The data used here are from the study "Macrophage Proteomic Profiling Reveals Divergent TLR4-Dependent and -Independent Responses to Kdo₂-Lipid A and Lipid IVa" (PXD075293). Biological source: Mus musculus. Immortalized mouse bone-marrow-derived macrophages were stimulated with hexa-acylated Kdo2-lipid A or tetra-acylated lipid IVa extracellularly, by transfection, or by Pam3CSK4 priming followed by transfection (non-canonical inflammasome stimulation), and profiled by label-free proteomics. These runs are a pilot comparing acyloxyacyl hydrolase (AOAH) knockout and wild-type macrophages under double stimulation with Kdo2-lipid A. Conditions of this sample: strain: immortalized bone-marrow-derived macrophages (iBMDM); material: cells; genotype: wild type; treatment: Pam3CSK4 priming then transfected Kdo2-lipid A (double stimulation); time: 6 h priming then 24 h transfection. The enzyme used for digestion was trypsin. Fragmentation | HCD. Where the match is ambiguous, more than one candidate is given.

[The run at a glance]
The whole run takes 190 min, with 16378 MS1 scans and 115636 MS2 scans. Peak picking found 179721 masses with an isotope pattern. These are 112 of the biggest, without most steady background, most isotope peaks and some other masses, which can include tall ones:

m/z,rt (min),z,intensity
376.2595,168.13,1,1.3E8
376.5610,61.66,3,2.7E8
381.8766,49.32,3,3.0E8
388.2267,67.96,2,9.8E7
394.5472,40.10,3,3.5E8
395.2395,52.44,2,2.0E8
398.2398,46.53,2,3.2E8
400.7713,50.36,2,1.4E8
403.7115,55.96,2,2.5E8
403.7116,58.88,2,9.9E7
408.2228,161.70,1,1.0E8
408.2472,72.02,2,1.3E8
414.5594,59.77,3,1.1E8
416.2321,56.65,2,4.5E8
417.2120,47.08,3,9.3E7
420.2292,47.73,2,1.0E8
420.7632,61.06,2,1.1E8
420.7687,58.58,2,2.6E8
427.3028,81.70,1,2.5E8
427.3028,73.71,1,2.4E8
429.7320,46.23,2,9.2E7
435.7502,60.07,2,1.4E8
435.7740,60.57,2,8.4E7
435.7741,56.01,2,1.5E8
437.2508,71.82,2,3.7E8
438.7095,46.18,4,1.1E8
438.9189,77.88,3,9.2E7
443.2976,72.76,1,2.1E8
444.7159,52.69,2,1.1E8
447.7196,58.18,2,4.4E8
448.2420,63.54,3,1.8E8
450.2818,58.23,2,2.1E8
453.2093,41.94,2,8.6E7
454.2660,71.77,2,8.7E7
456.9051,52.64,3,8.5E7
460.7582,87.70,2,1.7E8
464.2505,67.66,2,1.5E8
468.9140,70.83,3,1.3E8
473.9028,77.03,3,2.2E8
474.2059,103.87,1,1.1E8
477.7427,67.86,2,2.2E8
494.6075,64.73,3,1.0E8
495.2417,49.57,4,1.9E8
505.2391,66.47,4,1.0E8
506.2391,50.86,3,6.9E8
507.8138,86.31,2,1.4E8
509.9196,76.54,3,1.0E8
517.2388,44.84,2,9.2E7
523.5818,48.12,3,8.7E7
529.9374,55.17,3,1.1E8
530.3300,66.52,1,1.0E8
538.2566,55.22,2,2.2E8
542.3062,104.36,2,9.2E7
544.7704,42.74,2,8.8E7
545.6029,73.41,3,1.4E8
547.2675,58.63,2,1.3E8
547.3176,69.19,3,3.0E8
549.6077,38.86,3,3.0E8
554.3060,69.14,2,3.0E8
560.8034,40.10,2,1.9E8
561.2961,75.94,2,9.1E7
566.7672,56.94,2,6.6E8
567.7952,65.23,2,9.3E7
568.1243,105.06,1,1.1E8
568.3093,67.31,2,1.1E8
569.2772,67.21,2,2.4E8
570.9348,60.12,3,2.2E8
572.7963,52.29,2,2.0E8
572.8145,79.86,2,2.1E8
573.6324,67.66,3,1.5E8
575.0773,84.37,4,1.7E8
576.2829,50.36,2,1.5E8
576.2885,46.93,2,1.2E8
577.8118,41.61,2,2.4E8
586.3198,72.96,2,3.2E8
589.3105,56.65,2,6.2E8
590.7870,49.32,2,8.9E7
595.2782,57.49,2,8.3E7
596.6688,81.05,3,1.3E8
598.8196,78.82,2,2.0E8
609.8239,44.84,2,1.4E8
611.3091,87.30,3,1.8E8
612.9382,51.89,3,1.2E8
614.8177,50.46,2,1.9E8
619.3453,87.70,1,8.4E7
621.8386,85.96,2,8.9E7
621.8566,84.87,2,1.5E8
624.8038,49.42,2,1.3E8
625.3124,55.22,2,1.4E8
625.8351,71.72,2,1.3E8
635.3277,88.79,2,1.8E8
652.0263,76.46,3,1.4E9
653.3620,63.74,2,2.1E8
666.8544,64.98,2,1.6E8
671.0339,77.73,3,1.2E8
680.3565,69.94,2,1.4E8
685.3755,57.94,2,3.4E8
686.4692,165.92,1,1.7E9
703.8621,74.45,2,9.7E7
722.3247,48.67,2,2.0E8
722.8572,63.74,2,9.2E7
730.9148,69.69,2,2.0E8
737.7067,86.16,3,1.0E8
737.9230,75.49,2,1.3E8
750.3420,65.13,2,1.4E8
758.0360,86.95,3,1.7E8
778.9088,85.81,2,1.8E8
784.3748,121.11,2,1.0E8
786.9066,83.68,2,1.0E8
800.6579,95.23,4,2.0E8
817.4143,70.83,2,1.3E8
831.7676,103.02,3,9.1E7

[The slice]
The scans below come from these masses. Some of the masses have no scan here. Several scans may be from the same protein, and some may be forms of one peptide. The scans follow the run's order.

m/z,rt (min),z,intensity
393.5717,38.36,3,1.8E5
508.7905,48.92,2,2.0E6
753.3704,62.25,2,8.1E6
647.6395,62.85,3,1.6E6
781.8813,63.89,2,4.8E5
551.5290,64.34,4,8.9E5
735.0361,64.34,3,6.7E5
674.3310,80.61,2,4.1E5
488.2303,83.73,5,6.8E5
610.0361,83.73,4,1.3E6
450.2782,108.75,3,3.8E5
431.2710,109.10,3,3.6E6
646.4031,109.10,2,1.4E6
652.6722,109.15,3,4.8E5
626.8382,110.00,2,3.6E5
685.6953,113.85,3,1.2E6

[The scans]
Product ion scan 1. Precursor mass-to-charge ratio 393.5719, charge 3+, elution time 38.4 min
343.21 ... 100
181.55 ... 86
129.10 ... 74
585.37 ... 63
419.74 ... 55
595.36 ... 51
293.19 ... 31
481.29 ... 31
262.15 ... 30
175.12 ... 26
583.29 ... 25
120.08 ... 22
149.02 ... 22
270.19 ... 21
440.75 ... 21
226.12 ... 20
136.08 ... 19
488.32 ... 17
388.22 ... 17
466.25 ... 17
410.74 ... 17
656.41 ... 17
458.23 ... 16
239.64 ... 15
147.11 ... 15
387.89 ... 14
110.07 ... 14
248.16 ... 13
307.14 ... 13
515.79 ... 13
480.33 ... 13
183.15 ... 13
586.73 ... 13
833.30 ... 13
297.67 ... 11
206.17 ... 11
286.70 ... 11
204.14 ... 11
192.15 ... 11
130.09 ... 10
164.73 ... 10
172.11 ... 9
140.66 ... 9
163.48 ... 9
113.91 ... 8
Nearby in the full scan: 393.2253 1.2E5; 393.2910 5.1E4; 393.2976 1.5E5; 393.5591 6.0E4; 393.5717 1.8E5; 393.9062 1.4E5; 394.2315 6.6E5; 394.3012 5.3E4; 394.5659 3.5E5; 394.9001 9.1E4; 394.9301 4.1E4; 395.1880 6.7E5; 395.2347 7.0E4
Peak labels:
  110.07 immonium H
  175.12 y1
  262.15 b5(2+)
  270.19 y2-18
  293.19 y5(2+)
  297.67 b6(2+)
  387.89 parent-17(3+)
  388.22 parent-17(3+) 13C
  440.75 y8(2+)
  488.32 y4
  585.37 y5
  656.41 y6
Likeliest peptide: KVASHAPSLLR
Assignment confidence: firm, 99%
Other possibilities: none close

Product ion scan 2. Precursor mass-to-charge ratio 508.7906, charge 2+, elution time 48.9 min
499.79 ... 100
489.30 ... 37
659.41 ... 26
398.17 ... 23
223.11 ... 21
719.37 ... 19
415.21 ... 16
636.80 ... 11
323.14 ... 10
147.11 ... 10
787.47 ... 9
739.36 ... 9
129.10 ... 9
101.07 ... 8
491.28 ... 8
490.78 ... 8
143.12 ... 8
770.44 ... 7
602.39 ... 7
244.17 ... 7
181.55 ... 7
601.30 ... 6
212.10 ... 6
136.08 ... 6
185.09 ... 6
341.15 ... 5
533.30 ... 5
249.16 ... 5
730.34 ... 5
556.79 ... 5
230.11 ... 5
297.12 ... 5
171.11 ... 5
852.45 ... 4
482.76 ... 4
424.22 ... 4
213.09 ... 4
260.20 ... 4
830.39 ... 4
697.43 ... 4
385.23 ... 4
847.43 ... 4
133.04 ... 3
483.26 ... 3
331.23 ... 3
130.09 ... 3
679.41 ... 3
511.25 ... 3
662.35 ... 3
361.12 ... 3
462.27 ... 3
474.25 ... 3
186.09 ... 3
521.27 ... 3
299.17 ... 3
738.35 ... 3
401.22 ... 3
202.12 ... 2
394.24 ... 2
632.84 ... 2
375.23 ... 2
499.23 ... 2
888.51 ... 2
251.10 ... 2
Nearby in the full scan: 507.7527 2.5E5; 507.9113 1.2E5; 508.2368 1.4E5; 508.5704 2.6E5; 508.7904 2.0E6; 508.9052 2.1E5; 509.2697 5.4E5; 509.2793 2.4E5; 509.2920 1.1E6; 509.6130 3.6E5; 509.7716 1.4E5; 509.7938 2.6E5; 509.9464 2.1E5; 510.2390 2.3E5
Peak labels:
  101.07 a1
  129.10 y1-18
  130.09 y1-17
  143.12 internal GL-28
  147.11 y1
  171.11 internal GL
  186.09 internal QG
  202.12 a2
  212.10 b2-18
  213.09 b2-17
  230.11 b2
  260.20 y2
  299.17 internal QGL
  331.23 y3
  341.15 b3-17
  385.23 y8-18(2+)
  394.24 y8(2+)
  398.17 b4-17
  489.30 y5
  499.79 parent-18(2+)
  511.25 b5-17
  602.39 y6
  659.41 y7
  770.44 y8-17
  787.47 y8
  852.45 b9-18
  888.51 y9
Likeliest peptide: QTQGLGTALK
Assignment confidence: firm, 99%
Other possibilities: none close

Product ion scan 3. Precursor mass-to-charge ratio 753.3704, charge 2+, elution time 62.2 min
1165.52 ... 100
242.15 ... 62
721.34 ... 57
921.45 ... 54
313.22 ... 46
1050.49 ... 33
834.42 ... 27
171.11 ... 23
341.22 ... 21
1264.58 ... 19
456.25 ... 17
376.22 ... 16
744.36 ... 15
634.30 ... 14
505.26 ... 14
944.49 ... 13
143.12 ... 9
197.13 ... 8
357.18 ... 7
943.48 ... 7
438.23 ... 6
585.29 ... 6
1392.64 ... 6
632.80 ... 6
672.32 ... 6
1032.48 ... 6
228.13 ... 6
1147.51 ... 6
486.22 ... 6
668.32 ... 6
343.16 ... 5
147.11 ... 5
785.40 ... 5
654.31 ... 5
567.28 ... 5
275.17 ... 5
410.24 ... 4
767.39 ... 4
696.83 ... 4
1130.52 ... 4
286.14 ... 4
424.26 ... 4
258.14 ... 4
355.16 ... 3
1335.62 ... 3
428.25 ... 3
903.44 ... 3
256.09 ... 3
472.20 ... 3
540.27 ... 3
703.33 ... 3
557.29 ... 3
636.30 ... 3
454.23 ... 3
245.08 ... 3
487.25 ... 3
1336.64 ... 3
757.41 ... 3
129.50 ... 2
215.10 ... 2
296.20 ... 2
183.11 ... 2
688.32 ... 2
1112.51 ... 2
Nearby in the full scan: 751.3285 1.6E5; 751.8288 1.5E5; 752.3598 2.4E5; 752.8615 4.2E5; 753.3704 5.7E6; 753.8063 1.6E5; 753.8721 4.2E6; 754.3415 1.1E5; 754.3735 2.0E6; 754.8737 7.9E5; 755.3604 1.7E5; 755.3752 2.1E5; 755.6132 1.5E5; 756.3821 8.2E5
Peak labels:
  143.12 a2
  147.11 y1
  171.11 b2
  215.10 internal VD
  228.13 internal GAV
  242.15 b3
  245.08 internal DE
  258.14 y2-17
  275.17 y2
  286.14 internal AVD
  313.22 a4
  341.22 b4
  343.16 internal GAVD
  376.22 y3
  428.25 a5
  438.23 b5-18
  456.25 b5
  487.25 y4-18
  505.26 y4
  557.29 a6
  567.28 b6-18
  585.29 b6
  632.80 y11(2+)
  634.30 y5
  654.31 b7-18
  668.32 y12(2+)
  672.32 b7
  688.32 y13-17(2+)
  696.83 y13(2+)
  703.33 y6-18
  721.34 y6
  744.36 parent-18(2+)
  757.41 a8
  767.39 b8-18
  785.40 b8
  834.42 y7
  903.44 y8-18
  921.45 y8
  1032.48 y9-18
  1050.49 y9
  1112.51 b11-18
  1130.52 b11
  1147.51 y10-18
  1165.52 y10
  1264.58 y11
  1335.62 y12
  1392.64 y13
Likeliest peptide: LGAVDESLSEETQK
Assignment confidence: firm, 99%
Other possibilities: none close

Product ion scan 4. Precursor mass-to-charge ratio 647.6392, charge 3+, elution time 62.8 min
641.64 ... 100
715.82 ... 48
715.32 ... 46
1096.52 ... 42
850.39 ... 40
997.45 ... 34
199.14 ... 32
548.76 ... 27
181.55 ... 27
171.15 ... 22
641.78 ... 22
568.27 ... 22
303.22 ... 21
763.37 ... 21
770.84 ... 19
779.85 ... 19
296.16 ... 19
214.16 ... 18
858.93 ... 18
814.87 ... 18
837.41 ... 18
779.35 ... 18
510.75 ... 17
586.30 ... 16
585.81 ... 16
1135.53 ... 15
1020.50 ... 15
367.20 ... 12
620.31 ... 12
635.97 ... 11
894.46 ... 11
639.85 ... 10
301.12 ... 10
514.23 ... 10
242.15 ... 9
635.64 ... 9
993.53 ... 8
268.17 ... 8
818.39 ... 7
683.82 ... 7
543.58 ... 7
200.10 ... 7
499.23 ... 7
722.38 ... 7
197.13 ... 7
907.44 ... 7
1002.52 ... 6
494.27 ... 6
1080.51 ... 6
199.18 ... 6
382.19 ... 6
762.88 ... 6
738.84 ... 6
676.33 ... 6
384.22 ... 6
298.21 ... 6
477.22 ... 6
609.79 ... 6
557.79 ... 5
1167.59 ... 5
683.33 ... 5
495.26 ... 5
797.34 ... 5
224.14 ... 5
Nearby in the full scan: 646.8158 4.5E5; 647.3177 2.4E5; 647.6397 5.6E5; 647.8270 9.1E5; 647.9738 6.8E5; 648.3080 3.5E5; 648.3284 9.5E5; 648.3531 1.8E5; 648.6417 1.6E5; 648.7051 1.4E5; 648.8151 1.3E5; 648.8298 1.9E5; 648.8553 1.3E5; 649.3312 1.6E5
Peak labels:
  200.10 internal AQ
  214.16 a2
  224.14 b2-18
  242.15 b2
  296.16 b3-17
  303.22 y2
  367.20 b4-17
  382.19 y6(2+)
  384.22 b4
  494.27 b5-18
  495.26 b5-17
  510.75 y9(2+)
  543.58 y14(3+)
  568.27 y10(2+)
  609.79 y11-64(2+)
  641.64 parent-18(3+)
  641.78 y11(2+)
  676.33 y5
  683.33 y12-64(2+)
  683.82 y12-64(2+) 13C
  715.32 y12(2+)
  715.82 y12(2+) 13C
  763.37 y6
  770.84 y13-17(2+)
  779.35 y13(2+)
  779.85 y13(2+) 13C
  814.87 y14(2+)
  818.39 y15-64(2+)
  850.39 y15(2+)
  1020.50 y9
  1135.53 y10
Likeliest peptide: QLAAQFM(ox)N(deam)GSLSEEDKR
Assignment confidence: firm, 99%
Other possibilities: none close

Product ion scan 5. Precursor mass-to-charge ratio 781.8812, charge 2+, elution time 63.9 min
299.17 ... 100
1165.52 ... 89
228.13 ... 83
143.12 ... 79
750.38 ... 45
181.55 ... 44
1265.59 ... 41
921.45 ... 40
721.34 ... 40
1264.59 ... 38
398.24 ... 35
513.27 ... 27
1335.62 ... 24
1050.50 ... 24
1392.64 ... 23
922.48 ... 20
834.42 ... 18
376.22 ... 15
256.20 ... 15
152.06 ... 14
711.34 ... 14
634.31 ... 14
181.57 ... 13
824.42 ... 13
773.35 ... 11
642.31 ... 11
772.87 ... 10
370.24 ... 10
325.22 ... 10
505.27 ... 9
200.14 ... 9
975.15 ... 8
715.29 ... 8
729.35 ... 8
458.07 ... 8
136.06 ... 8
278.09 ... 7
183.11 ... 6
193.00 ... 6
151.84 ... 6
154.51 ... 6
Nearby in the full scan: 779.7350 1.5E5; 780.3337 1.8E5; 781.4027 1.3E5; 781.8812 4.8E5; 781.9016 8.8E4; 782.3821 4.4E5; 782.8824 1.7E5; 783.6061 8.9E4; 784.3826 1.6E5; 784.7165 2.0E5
Relative to scan 3, the neutral mass is about 57.02 Da heavier. Shared peaks include that scan's y6, y7, y8, y9, y10, y11, y12 and y13. Moved by the same mass: scan 3's b2 to 228.13, b3 to 299.17, b4 to 398.24, b5 to 513.27, b6 to 642.31.
Peak labels:
  143.12 a1
  200.14 a2
  228.13 b2
  299.17 b3
  370.24 a4
  376.22 y3
  398.24 b4
  505.27 y4
  513.27 b5
  634.31 y5
  642.31 b6
  711.34 b7-18
  721.34 y6
  772.87 parent-18(2+)
  824.42 b8-18
  834.42 y7
  921.45 y8
  1050.50 y9
  1165.52 y10
  1264.59 y11
  1265.59 y11 13C
  1335.62 y12
  1392.64 y13
Likeliest peptide: (cam)-LGAVDESLSEETQK
Assignment confidence: good, 90%
Other possibilities: none close

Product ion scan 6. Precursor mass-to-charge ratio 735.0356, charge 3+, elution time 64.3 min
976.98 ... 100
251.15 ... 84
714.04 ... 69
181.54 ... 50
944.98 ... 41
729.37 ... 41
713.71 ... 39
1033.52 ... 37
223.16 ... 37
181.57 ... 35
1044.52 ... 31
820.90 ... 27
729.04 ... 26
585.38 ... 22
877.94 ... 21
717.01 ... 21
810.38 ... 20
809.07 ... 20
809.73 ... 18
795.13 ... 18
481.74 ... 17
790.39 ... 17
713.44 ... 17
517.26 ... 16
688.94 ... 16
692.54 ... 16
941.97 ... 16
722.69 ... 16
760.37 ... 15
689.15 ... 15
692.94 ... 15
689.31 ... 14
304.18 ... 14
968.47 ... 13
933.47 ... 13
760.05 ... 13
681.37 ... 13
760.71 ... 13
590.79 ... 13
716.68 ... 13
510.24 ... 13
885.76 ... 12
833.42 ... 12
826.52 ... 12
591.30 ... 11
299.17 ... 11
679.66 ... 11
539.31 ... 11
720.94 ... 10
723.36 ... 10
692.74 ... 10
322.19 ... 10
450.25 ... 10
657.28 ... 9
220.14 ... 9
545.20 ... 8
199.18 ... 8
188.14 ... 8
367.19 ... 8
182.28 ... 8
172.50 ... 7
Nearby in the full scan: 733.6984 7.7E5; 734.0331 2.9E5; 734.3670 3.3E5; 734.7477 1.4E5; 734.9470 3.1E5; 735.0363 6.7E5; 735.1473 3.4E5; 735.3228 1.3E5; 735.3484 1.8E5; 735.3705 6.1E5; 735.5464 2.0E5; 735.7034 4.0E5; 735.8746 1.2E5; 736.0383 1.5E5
Peak labels:
  223.16 a2
  251.15 b2
  299.17 internal QIG
  304.18 b3-18
  322.19 b3
  450.25 b4
  539.31 y9(2+)
  585.38 y5
  689.31 b12(2+)
  713.44 y6
  713.71 parent-64(3+)
  714.04 parent-64(3+) 13C
  729.04 parent-18(3+)
  729.37 parent-17(3+)
  820.90 y14(2+)
  826.52 y7
  944.98 y17-64(2+)
  968.47 y17-17(2+)
  976.98 y17(2+)
  1033.52 y18(2+)
Likeliest peptide: HLAQIGDEM(ox)DHNIQPTLVR
Assignment confidence: firm, 99%
Other possibilities: none close

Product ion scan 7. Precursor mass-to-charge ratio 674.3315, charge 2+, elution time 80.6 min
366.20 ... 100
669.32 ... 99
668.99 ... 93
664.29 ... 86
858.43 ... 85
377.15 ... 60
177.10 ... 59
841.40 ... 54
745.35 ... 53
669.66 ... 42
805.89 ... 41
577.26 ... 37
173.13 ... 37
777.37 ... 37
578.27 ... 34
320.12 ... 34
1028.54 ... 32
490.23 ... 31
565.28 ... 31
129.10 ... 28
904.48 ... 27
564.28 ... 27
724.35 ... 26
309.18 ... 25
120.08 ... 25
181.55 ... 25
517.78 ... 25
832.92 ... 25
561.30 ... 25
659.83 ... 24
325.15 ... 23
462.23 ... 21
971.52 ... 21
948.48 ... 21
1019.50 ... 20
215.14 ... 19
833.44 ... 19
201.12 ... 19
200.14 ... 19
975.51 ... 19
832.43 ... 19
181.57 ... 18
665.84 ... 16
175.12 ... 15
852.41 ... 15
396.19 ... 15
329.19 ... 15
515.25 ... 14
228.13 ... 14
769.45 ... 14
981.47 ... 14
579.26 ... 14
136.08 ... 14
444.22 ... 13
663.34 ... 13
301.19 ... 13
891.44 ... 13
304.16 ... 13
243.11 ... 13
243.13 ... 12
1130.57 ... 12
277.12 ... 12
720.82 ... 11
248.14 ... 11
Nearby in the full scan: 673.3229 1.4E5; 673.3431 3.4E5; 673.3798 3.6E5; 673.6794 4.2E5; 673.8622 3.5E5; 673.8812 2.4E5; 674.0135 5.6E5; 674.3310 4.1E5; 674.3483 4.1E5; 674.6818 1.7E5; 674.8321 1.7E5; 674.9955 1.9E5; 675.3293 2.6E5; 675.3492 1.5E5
Peak labels:
  120.08 immonium F
  175.12 y1
  177.10 a1
  320.12 b2
  377.15 b3
  462.23 a4
  490.23 b4
  515.25 y5
  745.35 y7
  841.40 y8-17
  858.43 y8
  971.52 y9
  1028.54 y10
Likeliest peptide: (cam)-FDGILTEGEGPR
Assignment confidence: fair, 65%
Other possibilities: FD(cam)GILTEGEGPR, speculative, 10%
Localization is not certain.

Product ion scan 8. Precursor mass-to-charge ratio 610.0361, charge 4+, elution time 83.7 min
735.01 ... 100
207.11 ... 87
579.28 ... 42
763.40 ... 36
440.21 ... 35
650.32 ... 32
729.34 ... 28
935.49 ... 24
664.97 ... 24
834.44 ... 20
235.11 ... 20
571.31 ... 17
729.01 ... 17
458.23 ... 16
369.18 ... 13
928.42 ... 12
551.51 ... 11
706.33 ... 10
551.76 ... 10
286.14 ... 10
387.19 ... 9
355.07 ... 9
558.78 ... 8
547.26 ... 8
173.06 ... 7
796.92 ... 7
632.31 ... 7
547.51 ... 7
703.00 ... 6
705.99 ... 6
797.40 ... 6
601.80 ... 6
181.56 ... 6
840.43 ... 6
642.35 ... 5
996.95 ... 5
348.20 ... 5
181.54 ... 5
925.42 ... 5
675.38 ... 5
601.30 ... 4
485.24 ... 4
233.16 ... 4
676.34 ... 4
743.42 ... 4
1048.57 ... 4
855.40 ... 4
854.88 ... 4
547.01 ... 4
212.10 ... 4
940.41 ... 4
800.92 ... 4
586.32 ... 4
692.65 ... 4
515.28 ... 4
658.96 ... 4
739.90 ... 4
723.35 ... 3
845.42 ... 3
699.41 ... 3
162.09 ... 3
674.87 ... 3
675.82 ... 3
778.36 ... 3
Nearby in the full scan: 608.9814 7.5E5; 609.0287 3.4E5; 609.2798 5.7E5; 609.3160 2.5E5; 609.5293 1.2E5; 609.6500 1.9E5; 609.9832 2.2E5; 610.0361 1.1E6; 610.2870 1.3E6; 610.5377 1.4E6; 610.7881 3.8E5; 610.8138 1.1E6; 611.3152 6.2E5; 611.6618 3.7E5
Peak labels:
  162.09 y4(3+)
  207.11 a2
  235.11 b2
  348.20 internal PLH
  485.24 y9(2+)
  551.51 y19(4+)
  551.76 y19(4+) 13C
  558.78 y10(2+)
  632.31 y11(2+)
  664.97 y17(3+)
  675.82 y12(2+)
  735.01 y19(3+)
  854.88 y15(2+)
  928.42 y16(2+)
  996.95 y17(2+)
Likeliest peptide: SFPLHFDENSFFAGDKNEAHK
Assignment confidence: good, 90%
Other possibilities: none close

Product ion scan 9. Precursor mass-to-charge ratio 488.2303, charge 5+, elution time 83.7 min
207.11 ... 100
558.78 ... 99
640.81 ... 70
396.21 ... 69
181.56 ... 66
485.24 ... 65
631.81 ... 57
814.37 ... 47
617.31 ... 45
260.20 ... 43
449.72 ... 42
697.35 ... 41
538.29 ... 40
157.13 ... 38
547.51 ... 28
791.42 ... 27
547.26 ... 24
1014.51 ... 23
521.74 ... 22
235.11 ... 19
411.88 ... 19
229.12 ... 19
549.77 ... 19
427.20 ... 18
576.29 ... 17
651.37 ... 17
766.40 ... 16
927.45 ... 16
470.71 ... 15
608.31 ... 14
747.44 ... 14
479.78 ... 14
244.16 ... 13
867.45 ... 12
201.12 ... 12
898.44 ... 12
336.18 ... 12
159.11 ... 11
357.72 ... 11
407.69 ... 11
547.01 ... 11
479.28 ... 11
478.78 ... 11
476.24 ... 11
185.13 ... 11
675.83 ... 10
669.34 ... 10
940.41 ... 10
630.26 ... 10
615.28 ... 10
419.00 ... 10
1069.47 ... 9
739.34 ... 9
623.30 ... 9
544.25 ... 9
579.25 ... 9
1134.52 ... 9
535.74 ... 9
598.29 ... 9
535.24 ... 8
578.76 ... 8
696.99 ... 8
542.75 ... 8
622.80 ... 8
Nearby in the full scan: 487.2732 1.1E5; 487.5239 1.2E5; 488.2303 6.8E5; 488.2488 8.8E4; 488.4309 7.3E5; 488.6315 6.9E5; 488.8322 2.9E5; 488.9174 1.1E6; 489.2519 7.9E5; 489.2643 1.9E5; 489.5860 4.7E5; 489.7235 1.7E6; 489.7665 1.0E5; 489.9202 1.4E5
Same neutral mass as scan 8, in a different charge state and at about the same time. Recurring here: that scan's b2, y9(2+), y10(2+) and y12(2+).
Peak labels:
  207.11 a2
  235.11 b2
  449.72 y8(2+)
  476.24 y9-18(2+)
  485.24 y9(2+)
  535.24 b9-18(2+)
  535.74 b9-18(2+) 13C
  544.25 b9(2+)
  549.77 y10-18(2+)
  558.78 y10(2+)
  578.76 b10-18(2+)
  579.25 b10-17(2+)
  598.29 y5
  675.83 y12(2+)
  739.34 internal PLHFDE
  898.44 y8
  1069.47 b9-18
Likeliest peptide: SFPLHFDENSFFAGDKNEAHK
Assignment confidence: good, 90%
Other possibilities: none close

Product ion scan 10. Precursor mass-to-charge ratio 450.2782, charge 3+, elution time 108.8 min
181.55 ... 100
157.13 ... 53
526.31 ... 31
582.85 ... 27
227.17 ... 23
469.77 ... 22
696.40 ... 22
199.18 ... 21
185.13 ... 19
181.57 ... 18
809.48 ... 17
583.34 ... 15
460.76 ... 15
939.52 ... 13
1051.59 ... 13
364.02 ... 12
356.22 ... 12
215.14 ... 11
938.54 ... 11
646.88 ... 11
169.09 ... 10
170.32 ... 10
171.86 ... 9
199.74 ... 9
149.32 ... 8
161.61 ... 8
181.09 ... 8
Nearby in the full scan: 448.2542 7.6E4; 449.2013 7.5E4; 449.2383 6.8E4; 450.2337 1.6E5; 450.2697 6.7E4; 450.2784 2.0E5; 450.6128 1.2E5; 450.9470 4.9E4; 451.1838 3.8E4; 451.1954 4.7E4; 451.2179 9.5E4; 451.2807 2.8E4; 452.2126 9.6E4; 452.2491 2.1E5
Peak labels:
  157.13 a2
  185.13 b2
  199.18 internal LL-28
  227.17 internal LL
  356.22 internal LLE
  460.76 y7-18(2+)
  469.77 y7(2+)
  526.31 y8(2+)
  582.85 y9(2+)
  696.40 y5
  809.48 y6
  938.54 y7
Likeliest peptide: ALLLEILH(cam)EIK
Assignment confidence: tentative, 45%
Other possibilities: ALLLEILHE(cam)IK, speculative, 25%
Localization is not certain.

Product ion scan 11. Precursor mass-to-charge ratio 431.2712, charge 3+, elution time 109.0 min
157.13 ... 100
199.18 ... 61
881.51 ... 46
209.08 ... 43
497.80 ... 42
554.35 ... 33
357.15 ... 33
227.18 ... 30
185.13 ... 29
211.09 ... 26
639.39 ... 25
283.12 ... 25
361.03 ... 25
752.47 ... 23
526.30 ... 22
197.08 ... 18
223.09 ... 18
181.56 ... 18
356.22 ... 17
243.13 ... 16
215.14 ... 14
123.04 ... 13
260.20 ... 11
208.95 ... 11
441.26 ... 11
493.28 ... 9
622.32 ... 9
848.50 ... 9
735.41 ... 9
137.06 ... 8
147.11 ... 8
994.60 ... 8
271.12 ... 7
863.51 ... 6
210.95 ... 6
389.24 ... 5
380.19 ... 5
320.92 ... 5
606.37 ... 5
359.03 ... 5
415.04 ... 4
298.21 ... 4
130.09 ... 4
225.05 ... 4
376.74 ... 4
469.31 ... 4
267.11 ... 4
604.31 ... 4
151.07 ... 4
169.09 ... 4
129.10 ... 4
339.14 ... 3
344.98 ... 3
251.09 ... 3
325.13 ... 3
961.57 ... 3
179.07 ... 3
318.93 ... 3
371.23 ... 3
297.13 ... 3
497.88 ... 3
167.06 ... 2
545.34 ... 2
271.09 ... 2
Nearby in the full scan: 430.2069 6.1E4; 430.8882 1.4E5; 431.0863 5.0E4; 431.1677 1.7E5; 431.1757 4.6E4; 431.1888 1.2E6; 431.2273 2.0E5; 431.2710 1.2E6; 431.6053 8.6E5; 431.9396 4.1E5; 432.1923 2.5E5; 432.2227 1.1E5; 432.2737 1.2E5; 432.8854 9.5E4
Peak labels:
  129.10 y1-18
  130.09 y1-17
  147.11 y1
  157.13 a2
  185.13 b2
  199.18 internal LL-28
  215.14 internal LE-28
  227.18 internal LL
  243.13 internal LE
  260.20 y2
  267.11 internal HE
  298.21 b3
  356.22 internal LLE
  371.23 y3-18
  376.74 y6(2+)
  380.19 internal LHE
  389.24 y3
  441.26 y7(2+)
  493.28 internal EILH
  497.80 y8(2+)
  526.30 y4
  545.34 y9-18(2+)
  554.35 y9(2+)
  639.39 y5
  752.47 y6
  863.51 y7-18
  881.51 y7
  994.60 y8
Likeliest peptide: ALLLEILHEIK
Assignment confidence: firm, 99%
Other possibilities: none close

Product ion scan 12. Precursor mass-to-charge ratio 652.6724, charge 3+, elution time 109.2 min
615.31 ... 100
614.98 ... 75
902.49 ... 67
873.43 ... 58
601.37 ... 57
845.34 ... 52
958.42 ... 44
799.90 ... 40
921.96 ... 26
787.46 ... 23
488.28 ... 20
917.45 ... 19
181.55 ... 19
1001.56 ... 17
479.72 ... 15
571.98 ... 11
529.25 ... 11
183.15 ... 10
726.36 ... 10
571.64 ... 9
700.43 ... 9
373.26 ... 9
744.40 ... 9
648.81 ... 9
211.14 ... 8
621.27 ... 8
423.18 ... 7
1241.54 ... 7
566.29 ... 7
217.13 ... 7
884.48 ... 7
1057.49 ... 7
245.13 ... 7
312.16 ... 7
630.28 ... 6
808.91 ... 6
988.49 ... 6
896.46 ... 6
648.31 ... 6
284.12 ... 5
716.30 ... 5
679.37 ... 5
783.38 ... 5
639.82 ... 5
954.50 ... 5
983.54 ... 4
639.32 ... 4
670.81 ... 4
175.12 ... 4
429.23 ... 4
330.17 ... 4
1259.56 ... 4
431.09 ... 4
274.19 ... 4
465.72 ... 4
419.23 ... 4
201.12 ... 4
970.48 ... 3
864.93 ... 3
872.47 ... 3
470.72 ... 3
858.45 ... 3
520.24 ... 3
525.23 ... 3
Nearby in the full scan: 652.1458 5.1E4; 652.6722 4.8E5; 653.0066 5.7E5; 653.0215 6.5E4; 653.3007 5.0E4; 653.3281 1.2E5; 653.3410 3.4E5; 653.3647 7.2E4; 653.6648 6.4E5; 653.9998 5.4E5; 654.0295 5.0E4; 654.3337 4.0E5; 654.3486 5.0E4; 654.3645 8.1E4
Peak labels:
  183.15 a2
  211.14 b2
  419.23 y4
  566.29 y5
  614.98 y15(3+)
  615.31 y15(3+) 13C
  639.32 b10(2+)
  639.82 b10(2+) 13C
  679.37 y6
  726.36 y12(2+)
  799.90 y13(2+)
  864.93 y14-17(2+)
  873.43 y14(2+)
  921.96 y15(2+)
  954.50 y8
Likeliest peptide: LPFFERPDFQLFTGNK
Assignment confidence: firm, 99%
Other possibilities: none close

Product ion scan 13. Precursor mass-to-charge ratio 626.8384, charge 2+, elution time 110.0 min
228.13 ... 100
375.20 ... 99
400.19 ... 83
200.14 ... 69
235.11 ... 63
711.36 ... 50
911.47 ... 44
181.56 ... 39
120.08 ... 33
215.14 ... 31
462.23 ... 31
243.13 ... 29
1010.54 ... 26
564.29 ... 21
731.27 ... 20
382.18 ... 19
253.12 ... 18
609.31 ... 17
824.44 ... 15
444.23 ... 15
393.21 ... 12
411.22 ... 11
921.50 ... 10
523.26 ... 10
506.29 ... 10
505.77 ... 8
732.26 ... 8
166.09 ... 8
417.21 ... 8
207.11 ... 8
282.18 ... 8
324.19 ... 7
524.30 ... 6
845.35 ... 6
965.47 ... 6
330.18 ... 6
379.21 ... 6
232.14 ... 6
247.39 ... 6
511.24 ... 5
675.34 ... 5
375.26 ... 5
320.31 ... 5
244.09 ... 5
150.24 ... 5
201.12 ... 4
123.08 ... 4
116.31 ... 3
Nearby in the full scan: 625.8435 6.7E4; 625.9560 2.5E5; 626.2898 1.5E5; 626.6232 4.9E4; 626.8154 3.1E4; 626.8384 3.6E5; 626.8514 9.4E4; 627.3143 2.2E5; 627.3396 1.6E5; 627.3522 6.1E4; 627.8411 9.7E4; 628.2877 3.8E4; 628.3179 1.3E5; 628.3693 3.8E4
Peak labels:
  120.08 immonium F
  215.14 a2
  232.14 y2
  243.13 b2
  324.19 b3-18
  375.20 internal LFN
  379.21 y3
  411.22 b4-18
  462.23 internal SLFN
  505.77 y9(2+)
  524.30 b5-18
  564.29 y5
  711.36 y6
  824.44 y7
  911.47 y8
  1010.54 y9
Likeliest peptide: EIVSLFNAFGR
Assignment confidence: firm, 99%
Other possibilities: none close

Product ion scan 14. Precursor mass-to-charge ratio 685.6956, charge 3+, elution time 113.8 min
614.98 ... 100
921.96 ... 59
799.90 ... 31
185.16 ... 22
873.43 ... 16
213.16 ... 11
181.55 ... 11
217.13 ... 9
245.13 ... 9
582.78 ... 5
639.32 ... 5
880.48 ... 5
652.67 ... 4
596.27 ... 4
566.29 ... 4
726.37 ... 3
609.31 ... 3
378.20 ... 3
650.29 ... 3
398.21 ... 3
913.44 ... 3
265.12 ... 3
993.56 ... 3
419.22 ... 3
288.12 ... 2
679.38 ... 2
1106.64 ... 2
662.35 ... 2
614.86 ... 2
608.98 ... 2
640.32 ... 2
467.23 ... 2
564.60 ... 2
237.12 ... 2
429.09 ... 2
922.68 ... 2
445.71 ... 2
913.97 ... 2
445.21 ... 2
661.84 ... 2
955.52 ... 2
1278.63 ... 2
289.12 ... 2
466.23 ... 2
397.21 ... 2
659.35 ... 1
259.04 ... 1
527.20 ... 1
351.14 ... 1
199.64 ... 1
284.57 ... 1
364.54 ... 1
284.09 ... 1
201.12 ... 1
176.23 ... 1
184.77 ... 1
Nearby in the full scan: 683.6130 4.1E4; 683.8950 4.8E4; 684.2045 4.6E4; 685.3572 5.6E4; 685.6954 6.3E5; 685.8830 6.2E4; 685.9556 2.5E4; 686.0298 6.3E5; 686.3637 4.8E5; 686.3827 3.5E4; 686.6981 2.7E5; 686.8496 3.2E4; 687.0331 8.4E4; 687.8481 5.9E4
Relative to scan 12, this peptide measures about 99.07 Da heavier. Recurring here: that scan's y4, y5, y6, y12(2+), y13(2+), y14(2+), y15(2+) and y15(3+).
Peak labels:
  185.16 a2
  213.16 b2
  217.13 internal PF-28
  245.13 internal PF
  419.22 y4
  566.29 y5
  614.98 y15(3+)
  652.67 y16(3+)
  661.84 y11(2+)
  662.35 y6-17
  679.38 y6
  726.37 y12(2+)
  799.90 y13(2+)
  873.43 y14(2+)
  913.44 y15-17(2+)
  921.96 y15(2+)
Likeliest peptide: VLPFFERPDFQLFTGNK
Assignment confidence: firm, 99%
Other possibilities: none close

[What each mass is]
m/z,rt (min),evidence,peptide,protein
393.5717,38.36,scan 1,KVASHAPSLLR,Bid
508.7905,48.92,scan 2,QTQGLGTALK,Ero1a (or a close relative)
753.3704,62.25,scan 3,LGAVDESLSEETQK,Ero1a
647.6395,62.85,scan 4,QLAAQFM(ox)N(deam)GSLSEEDKR,Bid
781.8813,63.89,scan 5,(cam)-LGAVDESLSEETQK,Ero1a
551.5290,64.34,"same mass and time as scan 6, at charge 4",HLAQIGDEM(ox)DHNIQPTLVR,Bid
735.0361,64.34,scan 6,HLAQIGDEM(ox)DHNIQPTLVR,Bid
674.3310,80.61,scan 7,(cam)-FDGILTEGEGPR (uncertain),"Ero1a, if the peptide is right"
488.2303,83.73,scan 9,SFPLHFDENSFFAGDKNEAHK,Ero1a
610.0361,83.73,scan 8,SFPLHFDENSFFAGDKNEAHK,Ero1a
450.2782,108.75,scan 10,ALLLEILH(cam)EIK (only a guess),"Ero1a, if the peptide is right"
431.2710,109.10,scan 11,ALLLEILHEIK,Ero1a
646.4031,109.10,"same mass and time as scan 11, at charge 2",ALLLEILHEIK,Ero1a
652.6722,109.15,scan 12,LPFFERPDFQLFTGNK,Ero1a
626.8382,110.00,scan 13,EIVSLFNAFGR,Ero1a
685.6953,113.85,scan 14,VLPFFERPDFQLFTGNK,Ero1a

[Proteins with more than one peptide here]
- Scans 1, 4 and 6: 3 peptides of BH3-interacting domain death agonist (Bid, P70444). These scans cover residues 89-124 and 158-168 of its 195 residues.
- Scans 2, 3, 5, 8, 9, 11, 12, 13 and 14: 7 peptides of ERO1-like protein alpha (Ero1a, Q8R180). These scans cover residues 136-149, 314-330, 338-369, 400-409 and 435-445 of its 464 residues. 1 of the peptides could also come from a close relative. Scans 7 and 10 may belong here too.